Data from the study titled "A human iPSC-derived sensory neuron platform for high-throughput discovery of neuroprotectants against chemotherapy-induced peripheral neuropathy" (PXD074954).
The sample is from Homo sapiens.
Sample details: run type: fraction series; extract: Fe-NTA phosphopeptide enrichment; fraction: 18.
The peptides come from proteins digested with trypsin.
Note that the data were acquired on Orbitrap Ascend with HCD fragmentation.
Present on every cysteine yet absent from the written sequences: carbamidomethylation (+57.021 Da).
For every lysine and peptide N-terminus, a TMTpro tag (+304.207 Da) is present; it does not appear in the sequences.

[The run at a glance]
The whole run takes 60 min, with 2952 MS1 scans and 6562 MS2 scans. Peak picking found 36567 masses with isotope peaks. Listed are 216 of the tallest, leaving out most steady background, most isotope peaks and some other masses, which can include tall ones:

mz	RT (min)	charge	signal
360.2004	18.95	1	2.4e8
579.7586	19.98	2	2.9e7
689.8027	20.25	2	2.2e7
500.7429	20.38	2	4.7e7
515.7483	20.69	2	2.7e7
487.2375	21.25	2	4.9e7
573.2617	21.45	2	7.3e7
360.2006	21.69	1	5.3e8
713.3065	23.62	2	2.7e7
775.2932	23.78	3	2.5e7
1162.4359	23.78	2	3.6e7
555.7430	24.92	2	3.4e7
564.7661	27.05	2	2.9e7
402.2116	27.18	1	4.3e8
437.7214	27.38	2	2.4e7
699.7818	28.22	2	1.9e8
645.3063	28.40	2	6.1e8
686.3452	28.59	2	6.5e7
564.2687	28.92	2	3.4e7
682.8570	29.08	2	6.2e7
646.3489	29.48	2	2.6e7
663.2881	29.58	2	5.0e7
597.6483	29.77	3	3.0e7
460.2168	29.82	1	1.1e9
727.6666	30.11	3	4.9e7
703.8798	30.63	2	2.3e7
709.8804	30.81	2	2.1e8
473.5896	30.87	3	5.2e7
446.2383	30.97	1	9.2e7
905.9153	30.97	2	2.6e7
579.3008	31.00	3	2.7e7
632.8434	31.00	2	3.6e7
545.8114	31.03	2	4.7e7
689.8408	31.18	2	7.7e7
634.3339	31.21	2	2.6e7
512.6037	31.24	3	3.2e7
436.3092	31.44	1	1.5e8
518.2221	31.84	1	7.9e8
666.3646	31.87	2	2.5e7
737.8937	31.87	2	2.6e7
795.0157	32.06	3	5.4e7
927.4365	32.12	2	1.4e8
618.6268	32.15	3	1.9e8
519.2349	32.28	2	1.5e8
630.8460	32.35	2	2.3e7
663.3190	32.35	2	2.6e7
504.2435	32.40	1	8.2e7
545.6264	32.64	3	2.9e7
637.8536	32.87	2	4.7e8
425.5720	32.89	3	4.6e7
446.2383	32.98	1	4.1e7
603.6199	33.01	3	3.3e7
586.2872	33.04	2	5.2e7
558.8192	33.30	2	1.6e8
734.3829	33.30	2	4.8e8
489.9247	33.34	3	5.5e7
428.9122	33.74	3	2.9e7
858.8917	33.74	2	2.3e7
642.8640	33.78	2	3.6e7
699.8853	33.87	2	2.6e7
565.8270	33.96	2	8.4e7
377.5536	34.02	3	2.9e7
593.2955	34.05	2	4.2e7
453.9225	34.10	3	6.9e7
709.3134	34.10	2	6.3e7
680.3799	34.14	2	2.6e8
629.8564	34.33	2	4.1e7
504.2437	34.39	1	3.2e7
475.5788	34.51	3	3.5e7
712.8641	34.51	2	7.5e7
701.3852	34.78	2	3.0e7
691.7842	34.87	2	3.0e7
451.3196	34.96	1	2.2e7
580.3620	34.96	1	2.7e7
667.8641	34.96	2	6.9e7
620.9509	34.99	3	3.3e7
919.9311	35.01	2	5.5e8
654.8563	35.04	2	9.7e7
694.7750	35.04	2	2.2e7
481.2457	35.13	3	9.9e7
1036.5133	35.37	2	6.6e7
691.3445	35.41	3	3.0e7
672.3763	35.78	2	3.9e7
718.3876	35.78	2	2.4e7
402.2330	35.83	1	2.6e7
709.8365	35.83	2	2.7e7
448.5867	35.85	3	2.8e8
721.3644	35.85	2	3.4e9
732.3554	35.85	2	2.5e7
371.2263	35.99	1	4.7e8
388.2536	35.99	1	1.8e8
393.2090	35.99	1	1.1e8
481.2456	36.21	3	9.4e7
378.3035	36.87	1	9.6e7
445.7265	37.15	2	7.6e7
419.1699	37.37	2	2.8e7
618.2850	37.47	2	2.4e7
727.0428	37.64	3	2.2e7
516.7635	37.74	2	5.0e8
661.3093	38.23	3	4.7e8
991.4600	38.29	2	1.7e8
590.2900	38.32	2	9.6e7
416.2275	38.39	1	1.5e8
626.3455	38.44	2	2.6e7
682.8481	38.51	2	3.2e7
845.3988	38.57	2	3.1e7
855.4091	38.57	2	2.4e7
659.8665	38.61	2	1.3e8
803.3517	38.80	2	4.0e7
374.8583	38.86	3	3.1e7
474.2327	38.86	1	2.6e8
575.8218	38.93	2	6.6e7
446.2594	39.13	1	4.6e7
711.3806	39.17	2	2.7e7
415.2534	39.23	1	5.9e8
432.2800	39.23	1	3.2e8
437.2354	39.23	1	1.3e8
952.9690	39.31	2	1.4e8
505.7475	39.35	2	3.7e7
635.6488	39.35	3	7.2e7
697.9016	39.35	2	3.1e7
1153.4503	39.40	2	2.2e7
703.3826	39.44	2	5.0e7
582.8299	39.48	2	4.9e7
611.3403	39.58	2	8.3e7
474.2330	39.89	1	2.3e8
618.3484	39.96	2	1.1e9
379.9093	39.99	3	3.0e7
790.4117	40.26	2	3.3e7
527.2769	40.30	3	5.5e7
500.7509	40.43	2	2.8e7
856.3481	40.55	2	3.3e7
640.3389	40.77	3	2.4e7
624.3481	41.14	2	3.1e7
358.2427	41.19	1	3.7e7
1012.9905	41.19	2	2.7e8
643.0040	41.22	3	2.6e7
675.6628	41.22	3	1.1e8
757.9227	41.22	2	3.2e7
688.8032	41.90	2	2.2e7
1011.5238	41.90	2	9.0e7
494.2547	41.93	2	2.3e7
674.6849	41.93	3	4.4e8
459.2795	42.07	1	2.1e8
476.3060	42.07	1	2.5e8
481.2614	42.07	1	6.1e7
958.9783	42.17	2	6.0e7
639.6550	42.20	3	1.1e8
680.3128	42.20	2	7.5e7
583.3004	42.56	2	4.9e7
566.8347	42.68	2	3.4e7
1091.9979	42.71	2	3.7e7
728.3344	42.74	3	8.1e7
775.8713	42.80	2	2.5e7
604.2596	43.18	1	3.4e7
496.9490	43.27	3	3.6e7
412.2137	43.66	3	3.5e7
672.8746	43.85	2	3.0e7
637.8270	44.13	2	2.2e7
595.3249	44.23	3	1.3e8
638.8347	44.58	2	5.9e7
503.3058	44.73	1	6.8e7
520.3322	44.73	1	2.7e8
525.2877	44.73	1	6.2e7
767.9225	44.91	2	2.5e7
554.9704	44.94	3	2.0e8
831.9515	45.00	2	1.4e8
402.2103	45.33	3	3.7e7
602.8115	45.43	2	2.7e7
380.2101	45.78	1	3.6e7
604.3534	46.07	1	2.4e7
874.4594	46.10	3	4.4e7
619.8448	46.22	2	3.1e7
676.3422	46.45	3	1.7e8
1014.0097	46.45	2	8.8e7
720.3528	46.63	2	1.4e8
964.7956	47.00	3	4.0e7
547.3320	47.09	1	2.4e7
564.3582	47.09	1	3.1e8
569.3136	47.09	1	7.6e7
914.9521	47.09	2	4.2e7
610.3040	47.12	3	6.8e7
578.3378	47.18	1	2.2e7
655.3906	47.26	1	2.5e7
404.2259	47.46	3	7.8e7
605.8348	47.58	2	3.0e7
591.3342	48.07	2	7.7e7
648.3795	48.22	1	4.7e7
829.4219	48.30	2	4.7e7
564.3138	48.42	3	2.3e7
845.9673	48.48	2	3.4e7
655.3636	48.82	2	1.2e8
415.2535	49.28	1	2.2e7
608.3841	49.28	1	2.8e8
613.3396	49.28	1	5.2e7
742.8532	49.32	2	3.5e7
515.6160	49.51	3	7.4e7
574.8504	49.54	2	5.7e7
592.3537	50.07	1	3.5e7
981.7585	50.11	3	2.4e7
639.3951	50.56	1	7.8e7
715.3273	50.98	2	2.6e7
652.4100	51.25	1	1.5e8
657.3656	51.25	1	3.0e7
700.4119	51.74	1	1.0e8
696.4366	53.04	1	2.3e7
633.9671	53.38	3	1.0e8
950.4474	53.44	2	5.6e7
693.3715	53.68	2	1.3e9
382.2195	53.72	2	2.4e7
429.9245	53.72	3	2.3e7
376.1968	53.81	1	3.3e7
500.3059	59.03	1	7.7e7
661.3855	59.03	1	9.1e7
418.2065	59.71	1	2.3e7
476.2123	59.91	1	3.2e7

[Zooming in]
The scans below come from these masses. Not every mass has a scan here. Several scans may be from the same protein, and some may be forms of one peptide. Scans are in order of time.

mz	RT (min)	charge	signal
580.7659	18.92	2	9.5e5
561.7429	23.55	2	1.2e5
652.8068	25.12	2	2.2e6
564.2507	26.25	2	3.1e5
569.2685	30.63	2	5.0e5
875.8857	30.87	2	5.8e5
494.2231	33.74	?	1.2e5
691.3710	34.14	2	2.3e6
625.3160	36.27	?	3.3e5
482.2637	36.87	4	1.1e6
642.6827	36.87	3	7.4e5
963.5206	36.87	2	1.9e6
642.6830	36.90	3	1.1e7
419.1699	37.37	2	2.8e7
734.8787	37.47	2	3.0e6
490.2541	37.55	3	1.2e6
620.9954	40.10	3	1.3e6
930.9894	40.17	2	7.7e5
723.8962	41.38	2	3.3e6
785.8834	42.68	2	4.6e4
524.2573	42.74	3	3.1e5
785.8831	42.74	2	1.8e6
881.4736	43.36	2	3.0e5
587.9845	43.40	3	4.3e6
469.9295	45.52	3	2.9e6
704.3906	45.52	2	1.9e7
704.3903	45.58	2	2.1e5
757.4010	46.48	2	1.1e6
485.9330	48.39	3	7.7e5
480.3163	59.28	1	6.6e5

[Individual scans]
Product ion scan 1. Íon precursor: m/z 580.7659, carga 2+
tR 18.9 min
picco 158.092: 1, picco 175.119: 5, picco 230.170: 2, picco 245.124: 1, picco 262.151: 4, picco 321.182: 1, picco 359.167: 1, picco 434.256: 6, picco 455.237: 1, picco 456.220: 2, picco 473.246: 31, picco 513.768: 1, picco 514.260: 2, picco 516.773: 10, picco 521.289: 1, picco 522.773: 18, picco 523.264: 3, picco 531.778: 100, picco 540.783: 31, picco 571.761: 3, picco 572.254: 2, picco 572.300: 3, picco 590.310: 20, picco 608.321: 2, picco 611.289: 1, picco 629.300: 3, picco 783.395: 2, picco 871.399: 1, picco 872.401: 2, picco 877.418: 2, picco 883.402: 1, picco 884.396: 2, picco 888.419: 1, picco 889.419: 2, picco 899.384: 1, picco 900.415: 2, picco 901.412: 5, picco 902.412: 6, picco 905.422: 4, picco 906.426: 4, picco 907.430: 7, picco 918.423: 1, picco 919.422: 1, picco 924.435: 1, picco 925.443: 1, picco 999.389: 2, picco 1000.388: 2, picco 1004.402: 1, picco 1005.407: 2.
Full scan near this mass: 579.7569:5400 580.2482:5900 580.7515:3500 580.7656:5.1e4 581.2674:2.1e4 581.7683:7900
Labelled peaks: 175.119 y1 +R; 262.151 y2 +S; 473.246 y4 +PN; 434.256 b1 +E; 521.289 b2 +S; 899.384 b5 +S(+79.97)PN; 158.092 y1-NH3; 245.124 y2-NH3; 359.167 y3-NH3; 455.237 y4-H2O; 456.220 y4-NH3; 629.300 y6-H3PO4; 590.310 b3-H3PO4; 531.778 prec-H3PO4++; 571.761 prec-H2O++; 572.254 prec-NH3++
Suggested sequence: ESS(+79.97)PNSR - 0.99
From: Nuclear speckle splicing regulatory protein 1 (NSRP1, Q9H0G5)

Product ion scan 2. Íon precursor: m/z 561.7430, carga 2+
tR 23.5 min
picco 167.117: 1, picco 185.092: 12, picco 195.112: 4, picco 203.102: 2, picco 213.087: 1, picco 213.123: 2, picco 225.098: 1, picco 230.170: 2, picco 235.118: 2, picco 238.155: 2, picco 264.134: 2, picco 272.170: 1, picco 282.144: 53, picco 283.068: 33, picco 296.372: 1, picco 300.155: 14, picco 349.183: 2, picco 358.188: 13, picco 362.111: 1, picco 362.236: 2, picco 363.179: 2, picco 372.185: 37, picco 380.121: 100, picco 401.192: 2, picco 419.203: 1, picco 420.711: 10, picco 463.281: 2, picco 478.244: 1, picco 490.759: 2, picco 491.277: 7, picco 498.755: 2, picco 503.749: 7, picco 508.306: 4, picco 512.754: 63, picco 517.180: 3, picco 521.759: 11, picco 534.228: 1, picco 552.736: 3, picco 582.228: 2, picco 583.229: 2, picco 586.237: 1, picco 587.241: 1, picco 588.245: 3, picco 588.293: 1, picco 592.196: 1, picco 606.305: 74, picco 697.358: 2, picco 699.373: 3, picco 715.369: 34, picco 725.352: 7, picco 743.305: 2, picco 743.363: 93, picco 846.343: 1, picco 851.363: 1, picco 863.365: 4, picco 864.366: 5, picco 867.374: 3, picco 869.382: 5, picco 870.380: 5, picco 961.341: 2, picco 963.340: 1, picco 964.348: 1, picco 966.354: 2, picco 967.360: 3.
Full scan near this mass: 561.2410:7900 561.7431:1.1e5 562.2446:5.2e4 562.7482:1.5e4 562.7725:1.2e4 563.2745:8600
Labelled peaks: 283.068 y2 +PS(+79.97); 380.121 y3 +P; 517.180 y4 +H; 362.236 b1 +G; 491.277 b2 +E; 606.305 b3 +D; 743.363 b4 +H; 372.185 b4++; 420.711 b5++ +P; 185.092 y2-H3PO4; 282.144 y3-H3PO4; 362.111 y3-H2O; 419.203 y4-H3PO4; 534.228 y5-H3PO4; 588.293 b3-H2O; 725.352 b4-H2O; 363.179 b4-H2O++; 463.281 a2; 715.369 a4; 512.754 prec-H3PO4++; 552.736 prec-H2O++; 167.117 internal PP-CO; 195.112 internal PP; 235.118 internal HP
Suggested sequence: GEDHPPS(+79.97) - 0.98
From: Mediator of RNA polymerase II transcription subunit 10 (MED10, Q9BTT4)

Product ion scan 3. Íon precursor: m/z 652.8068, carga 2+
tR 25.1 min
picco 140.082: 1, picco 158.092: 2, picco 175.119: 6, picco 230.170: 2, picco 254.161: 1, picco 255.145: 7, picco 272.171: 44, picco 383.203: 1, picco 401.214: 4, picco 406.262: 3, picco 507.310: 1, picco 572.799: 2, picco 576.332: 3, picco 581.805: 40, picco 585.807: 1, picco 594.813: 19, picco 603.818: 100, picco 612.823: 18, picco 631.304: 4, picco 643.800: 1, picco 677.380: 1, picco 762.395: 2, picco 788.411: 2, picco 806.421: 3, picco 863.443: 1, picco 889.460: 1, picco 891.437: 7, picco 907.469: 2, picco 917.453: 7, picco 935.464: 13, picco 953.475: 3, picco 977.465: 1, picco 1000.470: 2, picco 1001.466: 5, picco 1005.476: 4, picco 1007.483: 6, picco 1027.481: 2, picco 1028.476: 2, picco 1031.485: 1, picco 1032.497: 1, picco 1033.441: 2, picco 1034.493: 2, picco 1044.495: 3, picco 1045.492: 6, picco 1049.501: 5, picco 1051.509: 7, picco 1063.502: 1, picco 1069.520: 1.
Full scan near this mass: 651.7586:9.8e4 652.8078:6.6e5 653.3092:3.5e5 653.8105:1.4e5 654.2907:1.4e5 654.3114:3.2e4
Labelled peaks: 175.119 y1 +R; 272.171 y2 +P; 401.214 y3 +E; 631.304 y5 +TE; 406.262 b1 +T; 507.310 b2 +T; 1033.441 b6; 158.092 y1-NH3; 254.161 y2-H2O; 255.145 y2-NH3; 383.203 y3-H2O; 576.332 b3-H3PO4; 677.380 b4-H3PO4; 806.421 b5-H3PO4; 935.464 b6-H3PO4; 603.818 prec-H3PO4++; 643.800 prec-H2O++
Suggested sequence: TTS(+79.97)TEEPR - 0.90 or TT(+79.97)STEEPR - 0.05
The fragments leave the site open.
From: Intermembrane lipid transfer protein VPS13D (VPS13D, Q5THJ4)

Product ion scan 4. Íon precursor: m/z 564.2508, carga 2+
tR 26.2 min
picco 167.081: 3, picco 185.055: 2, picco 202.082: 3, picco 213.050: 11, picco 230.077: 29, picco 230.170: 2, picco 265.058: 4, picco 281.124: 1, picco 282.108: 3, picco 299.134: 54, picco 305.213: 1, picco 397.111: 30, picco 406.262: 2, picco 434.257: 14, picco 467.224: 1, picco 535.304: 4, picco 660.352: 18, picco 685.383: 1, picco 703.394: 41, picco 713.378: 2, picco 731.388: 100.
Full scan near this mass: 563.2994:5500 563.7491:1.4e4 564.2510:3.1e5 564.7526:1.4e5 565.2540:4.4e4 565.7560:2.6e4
Labelled peaks: 397.111 y3 +PS(+79.97)N; 434.257 b1 +E; 660.352 b3 +EP; 731.388 b4 +A; 202.082 y2-H3PO4; 299.134 y3-H3PO4; 467.224 y5-H3PO4; 713.378 b4-H2O; 406.262 a1; 535.304 a2; 703.394 a4; 265.058 internal PS(+79.97); 305.213 intact tag
Suggested sequence: EEPAPS(+79.97)N - 0.99
From: Cell cycle and apoptosis regulator protein 2 (CCAR2, Q8N163)

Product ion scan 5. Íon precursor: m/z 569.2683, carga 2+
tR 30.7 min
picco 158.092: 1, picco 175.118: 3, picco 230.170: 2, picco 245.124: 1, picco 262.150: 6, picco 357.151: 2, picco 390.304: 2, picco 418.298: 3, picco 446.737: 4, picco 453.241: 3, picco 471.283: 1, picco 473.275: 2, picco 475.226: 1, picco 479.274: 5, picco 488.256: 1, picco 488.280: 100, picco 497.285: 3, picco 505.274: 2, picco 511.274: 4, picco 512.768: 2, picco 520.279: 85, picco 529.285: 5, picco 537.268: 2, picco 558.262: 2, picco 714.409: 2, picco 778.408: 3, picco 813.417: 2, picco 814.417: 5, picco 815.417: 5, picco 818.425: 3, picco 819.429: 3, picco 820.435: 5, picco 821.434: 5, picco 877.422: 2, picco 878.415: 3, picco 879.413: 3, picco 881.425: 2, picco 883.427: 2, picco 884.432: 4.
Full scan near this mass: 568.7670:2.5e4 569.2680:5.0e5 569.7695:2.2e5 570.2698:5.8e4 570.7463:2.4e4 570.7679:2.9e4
Labelled peaks: 175.118 y1 +R; 262.150 y2 +S; 418.298 b1 +L; 158.092 y1-NH3; 245.124 y2-NH3; 475.226 y5-H3PO4; 778.408 b5-H3PO4; 390.304 a1; 520.279 prec-H3PO4++; 537.268 prec-CH4SO++
Suggested sequence: LM(+15.99)S(+79.97)GSSR - 0.55 or LM(+15.99)SGS(+79.97)SR - 0.45
The fragments leave the site open.
From: FERM domain-containing protein 5 (FRMD5, Q7Z6J6)

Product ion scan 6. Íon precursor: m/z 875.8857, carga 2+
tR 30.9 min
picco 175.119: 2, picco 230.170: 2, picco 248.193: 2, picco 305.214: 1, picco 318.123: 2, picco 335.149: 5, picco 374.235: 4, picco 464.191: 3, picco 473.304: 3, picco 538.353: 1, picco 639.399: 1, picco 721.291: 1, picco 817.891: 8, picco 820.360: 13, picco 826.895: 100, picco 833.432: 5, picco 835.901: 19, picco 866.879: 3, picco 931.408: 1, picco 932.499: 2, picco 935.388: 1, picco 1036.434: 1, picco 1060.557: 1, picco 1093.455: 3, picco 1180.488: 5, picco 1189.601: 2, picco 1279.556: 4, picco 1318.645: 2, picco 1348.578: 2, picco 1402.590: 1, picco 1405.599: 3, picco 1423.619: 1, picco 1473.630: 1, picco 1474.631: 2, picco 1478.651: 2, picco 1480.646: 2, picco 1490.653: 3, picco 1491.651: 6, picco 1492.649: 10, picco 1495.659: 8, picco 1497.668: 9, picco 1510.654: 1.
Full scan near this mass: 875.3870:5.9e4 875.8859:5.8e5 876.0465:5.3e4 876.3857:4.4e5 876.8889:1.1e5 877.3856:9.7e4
Labelled peaks: 175.119 y1 +R; 335.149 y2 +C; 464.191 y3 +E; 721.291 y5 +QE; 820.360 y6 +V; 935.388 y7 +D; 1036.434 y8 +T; 1093.455 y9 +G; 1180.488 y10 +S; 1279.556 y11 +V; 931.408 b6; 318.123 y2-NH3; 473.304 b2-H3PO4; 833.432 b6-H3PO4; 932.499 b7-H3PO4; 1060.557 b8-H3PO4; 1189.601 b9-H3PO4; 1318.645 b10-H3PO4; 826.895 prec-H3PO4++; 866.879 prec-H2O++; 305.214 intact tag
Suggested sequence: S(+79.97)VSGTDVQEECR - 0.99
From: Nuclear autoantigenic sperm protein (NASP, P49321)

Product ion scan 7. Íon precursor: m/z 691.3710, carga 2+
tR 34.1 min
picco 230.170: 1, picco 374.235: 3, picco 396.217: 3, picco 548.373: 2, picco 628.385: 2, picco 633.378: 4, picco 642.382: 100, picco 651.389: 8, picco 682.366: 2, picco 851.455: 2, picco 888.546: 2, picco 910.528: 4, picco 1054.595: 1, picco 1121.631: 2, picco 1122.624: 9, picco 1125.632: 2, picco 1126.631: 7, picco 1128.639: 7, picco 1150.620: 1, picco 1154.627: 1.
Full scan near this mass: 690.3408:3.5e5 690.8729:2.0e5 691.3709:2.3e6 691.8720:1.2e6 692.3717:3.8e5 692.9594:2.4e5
Labelled peaks: nothing assigned
Suggested sequence: none found

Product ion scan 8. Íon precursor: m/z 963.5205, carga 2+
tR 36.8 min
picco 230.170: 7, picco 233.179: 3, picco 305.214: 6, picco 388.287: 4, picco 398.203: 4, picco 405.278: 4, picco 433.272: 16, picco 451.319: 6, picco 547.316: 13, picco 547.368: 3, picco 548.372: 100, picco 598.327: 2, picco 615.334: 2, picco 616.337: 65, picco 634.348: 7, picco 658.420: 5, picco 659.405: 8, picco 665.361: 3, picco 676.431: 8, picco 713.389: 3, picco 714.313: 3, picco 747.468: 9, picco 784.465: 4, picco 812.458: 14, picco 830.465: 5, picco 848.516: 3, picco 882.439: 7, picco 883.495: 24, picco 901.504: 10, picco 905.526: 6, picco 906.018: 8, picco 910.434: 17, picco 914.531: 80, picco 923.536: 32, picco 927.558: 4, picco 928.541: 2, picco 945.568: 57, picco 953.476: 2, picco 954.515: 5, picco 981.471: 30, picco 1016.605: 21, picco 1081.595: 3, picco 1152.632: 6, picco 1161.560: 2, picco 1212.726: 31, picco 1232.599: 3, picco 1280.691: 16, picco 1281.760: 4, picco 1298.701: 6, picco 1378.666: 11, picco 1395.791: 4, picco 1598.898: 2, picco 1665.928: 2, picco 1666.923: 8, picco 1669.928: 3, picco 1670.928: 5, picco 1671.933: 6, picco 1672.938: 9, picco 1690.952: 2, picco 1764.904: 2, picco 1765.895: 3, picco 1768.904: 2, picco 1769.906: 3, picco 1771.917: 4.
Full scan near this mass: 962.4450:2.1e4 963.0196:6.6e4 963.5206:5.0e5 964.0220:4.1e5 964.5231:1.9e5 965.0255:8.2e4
Labelled peaks: 451.319 y1 +K; 548.372 y2 +P; 676.431 y3 +Q; 747.468 y4 +A; 848.516 y5 +T; 945.568 y6 +P; 1016.605 y7 +A; 1212.726 y9 +PV; 433.272 b1 +Q; 547.316 b2 +N; 714.313 b3 +S(+79.97); 910.434 b5 +PV; 981.471 b6 +A; 1378.666 b10; 658.420 y3-H2O; 659.405 y3-NH3; 927.558 y6-H2O; 928.541 y6-NH3; 1395.791 y11-H3PO4; 616.337 b3-H3PO4; 713.389 b4-H3PO4; 812.458 b5-H3PO4; 883.495 b6-H3PO4; 1081.595 b8-H3PO4; 1161.560 b8-H2O; 1152.632 b9-H3PO4; 1232.599 b9-H2O; 1280.691 b10-H3PO4; 405.278 a1; 882.439 a5; 953.476 a6; 914.531 prec-H3PO4++; 954.515 prec-H2O++; 398.203 internal PTAQ; 305.214 intact tag
Suggested sequence: QNS(+79.97)PVAPTAQPK - 0.99
From: Coiled-coil and C2 domain-containing protein 1A (CC2D1A, Q6P1N0)

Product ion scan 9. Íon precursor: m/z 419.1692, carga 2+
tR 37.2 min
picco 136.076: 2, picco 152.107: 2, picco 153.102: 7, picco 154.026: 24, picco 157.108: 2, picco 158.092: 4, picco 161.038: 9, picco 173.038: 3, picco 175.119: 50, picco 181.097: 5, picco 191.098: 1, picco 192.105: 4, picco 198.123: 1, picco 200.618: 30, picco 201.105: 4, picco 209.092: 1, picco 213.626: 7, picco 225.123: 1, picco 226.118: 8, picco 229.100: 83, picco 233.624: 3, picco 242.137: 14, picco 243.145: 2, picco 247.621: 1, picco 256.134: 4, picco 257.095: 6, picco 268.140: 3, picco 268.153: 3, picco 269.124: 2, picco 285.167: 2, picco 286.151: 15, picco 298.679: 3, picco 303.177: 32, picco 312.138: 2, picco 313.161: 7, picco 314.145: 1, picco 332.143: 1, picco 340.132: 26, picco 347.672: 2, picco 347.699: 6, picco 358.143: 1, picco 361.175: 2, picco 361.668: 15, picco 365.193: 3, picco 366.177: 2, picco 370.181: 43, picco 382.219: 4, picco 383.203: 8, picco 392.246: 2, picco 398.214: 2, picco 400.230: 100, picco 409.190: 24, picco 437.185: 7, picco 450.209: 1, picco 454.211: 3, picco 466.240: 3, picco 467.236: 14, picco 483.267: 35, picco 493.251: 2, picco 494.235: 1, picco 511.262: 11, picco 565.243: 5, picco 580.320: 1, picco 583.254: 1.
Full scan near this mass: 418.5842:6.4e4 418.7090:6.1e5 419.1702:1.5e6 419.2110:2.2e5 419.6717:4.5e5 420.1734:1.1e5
Labelled peaks: nothing assigned
Suggested sequence: no confident match

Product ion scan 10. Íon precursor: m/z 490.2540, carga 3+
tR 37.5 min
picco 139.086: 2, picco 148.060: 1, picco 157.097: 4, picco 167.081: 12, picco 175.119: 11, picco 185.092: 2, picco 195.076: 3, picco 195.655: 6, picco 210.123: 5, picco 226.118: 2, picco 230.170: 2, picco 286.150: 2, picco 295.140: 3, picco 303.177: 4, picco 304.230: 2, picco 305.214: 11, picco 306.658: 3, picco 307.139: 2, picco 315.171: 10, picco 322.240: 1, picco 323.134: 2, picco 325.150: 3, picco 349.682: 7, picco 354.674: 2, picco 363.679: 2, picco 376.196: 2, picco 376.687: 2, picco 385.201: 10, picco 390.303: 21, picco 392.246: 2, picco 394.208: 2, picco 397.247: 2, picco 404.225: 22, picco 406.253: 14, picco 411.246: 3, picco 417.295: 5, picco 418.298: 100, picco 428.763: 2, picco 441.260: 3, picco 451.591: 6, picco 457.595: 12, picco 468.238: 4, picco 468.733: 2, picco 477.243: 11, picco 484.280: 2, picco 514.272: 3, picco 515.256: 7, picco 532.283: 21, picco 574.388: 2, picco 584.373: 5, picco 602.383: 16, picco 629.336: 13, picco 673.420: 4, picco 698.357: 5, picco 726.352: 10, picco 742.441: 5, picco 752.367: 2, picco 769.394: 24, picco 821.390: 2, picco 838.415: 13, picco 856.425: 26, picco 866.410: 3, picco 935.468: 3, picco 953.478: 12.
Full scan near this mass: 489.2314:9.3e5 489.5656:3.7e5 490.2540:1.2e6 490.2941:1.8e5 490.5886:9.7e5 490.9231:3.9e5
Labelled peaks: 175.119 y1 +R; 303.177 y2 +Q; 404.225 y3 +T; 532.283 y4 +Q; 629.336 y5 +P; 315.171 y5++; 418.298 b1 +I; 602.383 b3 +PS; 673.420 b4 +A; 286.150 y2-NH3; 514.272 y4-H2O; 515.256 y4-NH3; 306.658 y5-NH3++; 698.357 y6-H3PO4; 349.682 y6-H3PO4++; 769.394 y7-H3PO4; 385.201 y7-H3PO4++; 856.425 y8-H3PO4; 953.478 y9-H3PO4; 477.243 y9-H3PO4++; 584.373 b3-H2O; 742.441 b5-H3PO4; 390.303 a1; 574.388 a3; 457.595 prec-H3PO4+++; 157.097 internal PS-CO; 167.081 internal PS-H2O; 185.092 internal PS; 226.118 internal PQ; 305.214 intact tag
Suggested sequence: IPSAS(+79.97)PQTQR - 0.99
From: Mitogen-activated protein kinase kinase kinase 1 (MAP3K1, Q13233)

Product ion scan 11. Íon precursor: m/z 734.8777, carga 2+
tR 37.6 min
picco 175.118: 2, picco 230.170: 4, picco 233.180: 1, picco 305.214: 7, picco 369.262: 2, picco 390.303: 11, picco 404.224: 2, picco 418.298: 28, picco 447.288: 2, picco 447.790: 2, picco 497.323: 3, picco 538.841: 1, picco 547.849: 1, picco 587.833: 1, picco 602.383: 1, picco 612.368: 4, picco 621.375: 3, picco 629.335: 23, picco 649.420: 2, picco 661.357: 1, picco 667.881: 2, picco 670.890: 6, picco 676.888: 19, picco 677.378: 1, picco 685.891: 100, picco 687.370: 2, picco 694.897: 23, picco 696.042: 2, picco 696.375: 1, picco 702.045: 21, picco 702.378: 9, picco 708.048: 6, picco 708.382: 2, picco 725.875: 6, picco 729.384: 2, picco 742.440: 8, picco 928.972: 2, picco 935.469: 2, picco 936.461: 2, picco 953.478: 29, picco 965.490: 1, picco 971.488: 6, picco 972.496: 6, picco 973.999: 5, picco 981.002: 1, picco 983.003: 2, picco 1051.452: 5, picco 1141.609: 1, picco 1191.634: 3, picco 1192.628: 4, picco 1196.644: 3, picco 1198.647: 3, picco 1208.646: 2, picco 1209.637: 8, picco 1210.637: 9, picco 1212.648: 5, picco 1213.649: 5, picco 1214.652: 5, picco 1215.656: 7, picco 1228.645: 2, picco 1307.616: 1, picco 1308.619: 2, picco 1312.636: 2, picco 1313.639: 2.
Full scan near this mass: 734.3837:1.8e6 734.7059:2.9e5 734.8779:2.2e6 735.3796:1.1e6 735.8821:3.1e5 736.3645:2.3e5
The same neutral mass as scan 10, at another charge and at about the same time. Recurring here: that scan's b1, b3, y1, y3 and y5.
Labelled peaks: 175.118 y1 +R; 404.224 y3 +TQ; 629.335 y5 +PQ; 1051.452 y9; 418.298 b1 +I; 602.383 b3 +PS; 953.478 y9-H3PO4; 742.440 b5-H3PO4; 390.303 a1; 685.891 prec-H3PO4++; 725.875 prec-H2O++; 305.214 intact tag
Suggested sequence: IPSAS(+79.97)PQTQR - 0.98
From: Mitogen-activated protein kinase kinase kinase 1 (MAP3K1, Q13233)

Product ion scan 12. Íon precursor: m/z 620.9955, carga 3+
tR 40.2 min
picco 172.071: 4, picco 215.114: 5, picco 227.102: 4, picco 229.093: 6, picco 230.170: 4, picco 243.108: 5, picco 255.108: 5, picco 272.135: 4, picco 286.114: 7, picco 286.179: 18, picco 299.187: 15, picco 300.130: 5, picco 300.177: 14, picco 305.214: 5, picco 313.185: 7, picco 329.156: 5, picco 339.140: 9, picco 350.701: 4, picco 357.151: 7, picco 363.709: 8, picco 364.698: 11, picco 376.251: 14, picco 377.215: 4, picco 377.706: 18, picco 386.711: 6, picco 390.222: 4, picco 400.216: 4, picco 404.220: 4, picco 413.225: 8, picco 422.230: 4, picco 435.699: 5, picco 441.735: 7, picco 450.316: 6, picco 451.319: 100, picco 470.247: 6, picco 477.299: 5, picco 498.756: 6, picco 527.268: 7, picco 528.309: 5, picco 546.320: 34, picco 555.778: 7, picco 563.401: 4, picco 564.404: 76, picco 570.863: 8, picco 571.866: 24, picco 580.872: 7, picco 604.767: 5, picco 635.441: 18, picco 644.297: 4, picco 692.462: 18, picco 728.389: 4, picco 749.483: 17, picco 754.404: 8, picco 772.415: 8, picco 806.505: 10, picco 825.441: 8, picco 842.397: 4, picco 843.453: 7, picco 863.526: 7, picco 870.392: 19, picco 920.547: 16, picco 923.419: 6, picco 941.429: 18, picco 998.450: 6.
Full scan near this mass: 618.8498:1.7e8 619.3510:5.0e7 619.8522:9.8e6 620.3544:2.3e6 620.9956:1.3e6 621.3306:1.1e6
Labelled peaks: 451.319 y1 +K; 564.404 y2 +L; 635.441 y3 +A; 692.462 y4 +G; 749.483 y5 +G; 806.505 y6 +G; 863.526 y7 +G; 920.547 y8 +G; 376.251 b1 +A; 477.299 b2 +T; 644.297 b3 +S(+79.97); 870.392 b5 +PE; 941.429 b6 +A; 998.450 b7 +G; 546.320 b3-H3PO4; 772.415 b5-H3PO4; 843.453 b6-H3PO4; 923.419 b6-H2O; 842.397 a5; 172.071 internal GGG; 227.102 internal PE; 229.093 internal GGGG; 243.108 internal AGGG; 305.214 intact tag
Suggested sequence: ATS(+79.97)PEAGGGGGALK - 0.98
From: Mitogen-activated protein kinase kinase kinase 1 (MAP3K1, Q13233)

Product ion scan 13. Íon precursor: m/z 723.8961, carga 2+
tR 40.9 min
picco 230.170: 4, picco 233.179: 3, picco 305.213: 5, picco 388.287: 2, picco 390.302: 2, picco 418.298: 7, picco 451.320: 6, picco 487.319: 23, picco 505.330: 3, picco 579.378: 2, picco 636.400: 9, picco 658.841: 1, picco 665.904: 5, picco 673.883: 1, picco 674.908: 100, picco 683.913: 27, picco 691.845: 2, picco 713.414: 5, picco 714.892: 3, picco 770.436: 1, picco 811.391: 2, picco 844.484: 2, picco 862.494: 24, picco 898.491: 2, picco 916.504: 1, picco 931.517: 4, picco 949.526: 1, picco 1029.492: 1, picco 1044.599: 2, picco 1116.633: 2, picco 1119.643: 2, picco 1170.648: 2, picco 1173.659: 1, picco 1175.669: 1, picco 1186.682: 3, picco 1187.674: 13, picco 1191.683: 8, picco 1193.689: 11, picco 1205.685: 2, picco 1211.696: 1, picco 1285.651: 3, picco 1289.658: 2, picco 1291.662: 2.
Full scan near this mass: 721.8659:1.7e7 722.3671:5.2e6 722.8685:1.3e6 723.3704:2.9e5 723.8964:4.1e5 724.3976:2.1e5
Labelled peaks: 451.320 y1 +K; 579.378 y2 +Q; 636.400 y3 +G; 862.494 y5 +PE; 1029.492 y6 +S(+79.97); 418.298 b1 +L; 811.391 b4 +S(+79.97)PE; 844.484 y5-H2O; 931.517 y6-H3PO4; 487.319 b2-H3PO4; 713.414 b4-H3PO4; 770.436 b5-H3PO4; 898.491 b6-H3PO4; 390.302 a1; 674.908 prec-H3PO4++; 714.892 prec-H2O++; 305.213 intact tag
Suggested sequence: LS(+79.97)PEGQK - 0.99
From: Tripartite motif-containing protein 5 (TRIM5, Q9C035)

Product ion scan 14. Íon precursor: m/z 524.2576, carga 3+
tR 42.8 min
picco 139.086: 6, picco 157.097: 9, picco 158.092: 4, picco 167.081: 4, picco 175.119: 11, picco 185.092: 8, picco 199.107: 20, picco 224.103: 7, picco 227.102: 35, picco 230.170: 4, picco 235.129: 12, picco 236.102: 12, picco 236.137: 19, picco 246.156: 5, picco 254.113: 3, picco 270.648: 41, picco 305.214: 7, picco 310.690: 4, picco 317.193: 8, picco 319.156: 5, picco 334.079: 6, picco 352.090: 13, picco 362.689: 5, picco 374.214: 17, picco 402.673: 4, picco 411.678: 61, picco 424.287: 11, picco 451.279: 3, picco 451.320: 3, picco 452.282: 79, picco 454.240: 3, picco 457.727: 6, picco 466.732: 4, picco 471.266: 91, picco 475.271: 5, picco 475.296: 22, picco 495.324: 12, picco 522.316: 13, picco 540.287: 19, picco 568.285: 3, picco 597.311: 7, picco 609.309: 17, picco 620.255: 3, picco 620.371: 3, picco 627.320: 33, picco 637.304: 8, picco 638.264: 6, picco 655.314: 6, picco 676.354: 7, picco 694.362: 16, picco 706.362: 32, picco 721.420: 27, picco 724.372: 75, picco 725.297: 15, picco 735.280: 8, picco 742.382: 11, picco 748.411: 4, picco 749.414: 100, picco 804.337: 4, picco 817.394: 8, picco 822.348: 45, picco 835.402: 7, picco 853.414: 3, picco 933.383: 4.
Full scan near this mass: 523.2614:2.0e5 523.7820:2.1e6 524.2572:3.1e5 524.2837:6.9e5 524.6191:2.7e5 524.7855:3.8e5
Labelled peaks: 175.119 y1 +R; 246.156 y2 +A; 317.193 y3 +A; 374.214 y4 +G; 471.266 y5 +P; 236.137 y5++; 638.264 y6 +S(+79.97); 725.297 y7 +S; 822.348 y8 +P; 411.678 y8++; 452.282 b1 +F; 620.371 b3 +AP; 749.414 b4 +E; 158.092 y1-NH3; 454.240 y5-NH3; 540.287 y6-H3PO4; 620.255 y6-H2O; 270.648 y6-H3PO4++; 627.320 y7-H3PO4; 724.372 y8-H3PO4; 804.337 y8-H2O; 362.689 y8-H3PO4++; 402.673 y8-H2O++; 853.414 y9-H3PO4; 933.383 y9-H2O; 424.287 a1; 495.324 a2; 721.420 a4; 157.097 internal PS-CO; 167.081 internal PS-H2O; 185.092 internal PS; 199.107 internal PE-CO; 227.102 internal PE; 334.079 internal PSS(+79.97)-H2O; 352.090 internal PSS(+79.97); 305.214 intact tag
Suggested sequence: FAPEPSS(+79.97)PGAAR - 0.99
From: GTP-binding protein 1 (GTPBP1, O00178)

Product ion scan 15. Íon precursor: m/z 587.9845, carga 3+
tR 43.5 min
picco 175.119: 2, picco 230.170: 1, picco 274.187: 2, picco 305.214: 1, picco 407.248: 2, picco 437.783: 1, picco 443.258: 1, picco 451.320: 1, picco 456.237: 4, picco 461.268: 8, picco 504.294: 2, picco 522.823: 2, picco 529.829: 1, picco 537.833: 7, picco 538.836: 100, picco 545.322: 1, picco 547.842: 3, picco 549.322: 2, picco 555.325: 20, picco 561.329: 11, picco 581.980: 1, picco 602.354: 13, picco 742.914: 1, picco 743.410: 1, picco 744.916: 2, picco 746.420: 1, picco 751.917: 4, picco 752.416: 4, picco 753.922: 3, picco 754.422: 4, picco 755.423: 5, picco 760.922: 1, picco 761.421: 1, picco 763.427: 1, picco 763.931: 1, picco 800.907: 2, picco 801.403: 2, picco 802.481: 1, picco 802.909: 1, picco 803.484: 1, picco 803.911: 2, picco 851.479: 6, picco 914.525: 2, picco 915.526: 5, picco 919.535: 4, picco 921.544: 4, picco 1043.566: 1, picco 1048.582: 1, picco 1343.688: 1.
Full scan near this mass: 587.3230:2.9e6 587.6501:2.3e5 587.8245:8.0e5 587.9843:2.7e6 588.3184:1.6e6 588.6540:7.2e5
Labelled peaks: 451.320 y1 +K; 754.422 y4 +SSE; 851.479 y5 +P; 504.294 y6++ +R; 602.354 y8++ +PV; 456.237 b5++; 461.268 b2-H3PO4; 407.248 b5-H3PO4++; 555.325 prec-H3PO4+++; 581.980 prec-H2O+++; 305.214 intact tag
Suggested sequence: SS(+79.97)PVRPSSEK - 0.85 or S(+79.97)SPVRPSSEK - 0.10
The fragments leave the site open.
From: Lysine-specific demethylase 5B (KDM5B, Q9UGL1)

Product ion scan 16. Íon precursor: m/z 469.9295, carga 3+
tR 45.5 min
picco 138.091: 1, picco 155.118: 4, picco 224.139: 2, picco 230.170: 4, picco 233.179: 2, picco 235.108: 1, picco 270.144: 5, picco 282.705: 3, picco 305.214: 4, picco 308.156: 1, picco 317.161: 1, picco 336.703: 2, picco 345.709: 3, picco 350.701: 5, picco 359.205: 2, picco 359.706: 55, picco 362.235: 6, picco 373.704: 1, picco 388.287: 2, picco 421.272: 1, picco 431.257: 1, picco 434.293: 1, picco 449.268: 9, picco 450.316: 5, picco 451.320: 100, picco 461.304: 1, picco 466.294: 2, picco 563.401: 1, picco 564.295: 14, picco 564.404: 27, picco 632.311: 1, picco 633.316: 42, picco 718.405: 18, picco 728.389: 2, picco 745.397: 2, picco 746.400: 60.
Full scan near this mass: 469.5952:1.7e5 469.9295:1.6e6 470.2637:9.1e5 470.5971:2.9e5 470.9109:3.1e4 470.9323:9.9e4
Labelled peaks: 451.320 y1 +K; 564.404 y2 +I; 282.705 y2++; 362.235 b1 +G; 449.268 b2 +S; 564.295 b3 +D; 434.293 y1-NH3; 431.257 b2-H2O; 633.316 b4-H3PO4; 746.400 b5-H3PO4; 421.272 a2; 305.214 intact tag
Suggested sequence: GSDS(+79.97)LIK - 0.99
From: Prohibitin-2 (PHB2, Q99623) (or a close relative)

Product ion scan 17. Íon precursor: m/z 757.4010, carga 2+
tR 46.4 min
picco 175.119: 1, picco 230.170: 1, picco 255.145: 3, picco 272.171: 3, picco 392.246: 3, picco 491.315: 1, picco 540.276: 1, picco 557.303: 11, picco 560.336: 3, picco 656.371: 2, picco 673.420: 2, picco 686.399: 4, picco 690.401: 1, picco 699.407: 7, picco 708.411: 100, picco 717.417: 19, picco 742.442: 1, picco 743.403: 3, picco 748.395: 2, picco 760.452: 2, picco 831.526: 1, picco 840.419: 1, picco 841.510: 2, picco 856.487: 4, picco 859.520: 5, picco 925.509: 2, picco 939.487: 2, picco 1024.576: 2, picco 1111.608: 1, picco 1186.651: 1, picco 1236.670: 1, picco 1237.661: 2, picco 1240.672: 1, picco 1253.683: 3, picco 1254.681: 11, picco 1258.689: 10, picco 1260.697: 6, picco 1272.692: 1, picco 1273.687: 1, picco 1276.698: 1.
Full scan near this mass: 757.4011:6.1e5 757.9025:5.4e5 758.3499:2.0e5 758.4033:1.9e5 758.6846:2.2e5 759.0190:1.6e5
Labelled peaks: 175.119 y1 +R; 272.171 y2 +P; 557.303 y5 +PST; 656.371 y6 +V; 743.403 y7 +S; 856.487 y8 +I; 392.246 b1 +S; 491.315 b2 +V; 255.145 y2-NH3; 540.276 y5-NH3; 925.509 y9-H3PO4; 1024.576 y10-H3PO4; 560.336 b3-H3PO4; 673.420 b4-H3PO4; 760.452 b5-H3PO4; 840.419 b5-H2O; 859.520 b6-H3PO4; 939.487 b6-H2O; 708.411 prec-H3PO4++; 748.395 prec-H2O++
Suggested sequence: SVS(+79.97)ISVPSTPR - 0.99
From: RBPJ-interacting and tubulin-associated protein 1 (RITA1, Q96K30)

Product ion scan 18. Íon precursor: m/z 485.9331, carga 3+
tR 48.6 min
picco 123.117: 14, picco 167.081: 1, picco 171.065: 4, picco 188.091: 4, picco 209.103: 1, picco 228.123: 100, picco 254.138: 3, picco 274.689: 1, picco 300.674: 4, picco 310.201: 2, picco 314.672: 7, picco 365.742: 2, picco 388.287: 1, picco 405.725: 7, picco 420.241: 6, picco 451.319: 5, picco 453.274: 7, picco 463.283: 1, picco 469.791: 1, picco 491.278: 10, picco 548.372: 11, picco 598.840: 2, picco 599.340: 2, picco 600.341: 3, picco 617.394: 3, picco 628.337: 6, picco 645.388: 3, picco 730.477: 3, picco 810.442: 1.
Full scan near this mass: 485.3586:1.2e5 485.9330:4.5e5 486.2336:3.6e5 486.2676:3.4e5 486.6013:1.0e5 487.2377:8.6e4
Labelled peaks: 451.319 y1 +K; 548.372 y2 +P; 274.689 y2++; 420.241 b1 +D; 491.278 b2 +A; 628.337 b3 +H; 314.672 b3++; 617.394 y3-H3PO4; 730.477 y4-H3PO4; 365.742 y4-H3PO4++; 469.791 y6-H3PO4++; 810.442 b5-H3PO4; 405.725 b5-H3PO4++; 463.283 a2; 600.341 a3; 453.274 prec-H3PO4+++
Suggested sequence: DAHLS(+79.97)PK - 0.99
From: Adenylate cyclase type 9 (ADCY9, O60503)

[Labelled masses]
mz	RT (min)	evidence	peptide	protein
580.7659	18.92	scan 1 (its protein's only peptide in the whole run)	ESS(+79.97)PNSR	NSRP1 (rests on one peptide)
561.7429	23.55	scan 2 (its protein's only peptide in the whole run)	GEDHPPS(+79.97)	MED10 (rests on one peptide)
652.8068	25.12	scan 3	TTS(+79.97)TEEPR (site uncertain)	VPS13D
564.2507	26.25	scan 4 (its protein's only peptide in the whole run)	EEPAPS(+79.97)N	CCAR2 (rests on one peptide)
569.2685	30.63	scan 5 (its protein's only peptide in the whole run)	LM(+15.99)S(+79.97)GSSR (site uncertain)	FRMD5 (rests on one peptide)
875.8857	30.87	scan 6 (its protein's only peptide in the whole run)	S(+79.97)VSGTDVQEECR	NASP (rests on one peptide)
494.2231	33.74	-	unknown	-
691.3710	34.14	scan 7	unknown	-
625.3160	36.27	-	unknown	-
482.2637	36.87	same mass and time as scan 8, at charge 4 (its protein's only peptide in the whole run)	QNS(+79.97)PVAPTAQPK	CC2D1A (rests on one peptide)
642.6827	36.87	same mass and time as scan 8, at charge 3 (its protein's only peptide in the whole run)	QNS(+79.97)PVAPTAQPK	CC2D1A (rests on one peptide)
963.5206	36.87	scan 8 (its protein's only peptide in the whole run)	QNS(+79.97)PVAPTAQPK	CC2D1A (rests on one peptide)
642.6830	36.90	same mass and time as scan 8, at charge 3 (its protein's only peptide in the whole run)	QNS(+79.97)PVAPTAQPK	CC2D1A (rests on one peptide)
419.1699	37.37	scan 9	unknown	-
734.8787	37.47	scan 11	IPSAS(+79.97)PQTQR	MAP3K1
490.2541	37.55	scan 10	IPSAS(+79.97)PQTQR	MAP3K1
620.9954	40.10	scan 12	ATS(+79.97)PEAGGGGGALK	MAP3K1
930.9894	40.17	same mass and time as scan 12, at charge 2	ATS(+79.97)PEAGGGGGALK	MAP3K1
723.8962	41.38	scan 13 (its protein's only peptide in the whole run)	LS(+79.97)PEGQK	TRIM5 (rests on one peptide)
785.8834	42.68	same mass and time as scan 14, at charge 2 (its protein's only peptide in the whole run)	FAPEPSS(+79.97)PGAAR	GTPBP1 (rests on one peptide)
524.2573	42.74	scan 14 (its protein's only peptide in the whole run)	FAPEPSS(+79.97)PGAAR	GTPBP1 (rests on one peptide)
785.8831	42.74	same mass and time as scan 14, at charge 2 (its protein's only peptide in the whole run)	FAPEPSS(+79.97)PGAAR	GTPBP1 (rests on one peptide)
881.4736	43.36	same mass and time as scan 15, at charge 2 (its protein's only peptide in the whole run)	SS(+79.97)PVRPSSEK (site uncertain)	KDM5B (rests on one peptide)
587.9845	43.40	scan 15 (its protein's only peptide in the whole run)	SS(+79.97)PVRPSSEK (site uncertain)	KDM5B (rests on one peptide)
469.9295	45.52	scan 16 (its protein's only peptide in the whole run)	GSDS(+79.97)LIK	PHB2 (or a close relative) (rests on one peptide)
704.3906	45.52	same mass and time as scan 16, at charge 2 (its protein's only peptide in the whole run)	GSDS(+79.97)LIK	PHB2 (or a close relative) (rests on one peptide)
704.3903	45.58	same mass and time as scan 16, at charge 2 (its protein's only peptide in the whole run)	GSDS(+79.97)LIK	PHB2 (or a close relative) (rests on one peptide)
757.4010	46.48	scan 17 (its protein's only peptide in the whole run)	SVS(+79.97)ISVPSTPR	RITA1 (rests on one peptide)
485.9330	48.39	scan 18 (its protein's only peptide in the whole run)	DAHLS(+79.97)PK	ADCY9 (rests on one peptide)
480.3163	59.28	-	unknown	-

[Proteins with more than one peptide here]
- Scans 10, 11 and 12: 2 peptides of Mitogen-activated protein kinase kinase kinase 1 (MAP3K1, Q13233). These scans cover residues 19-32 and 1014-1023 of its 1512 residues.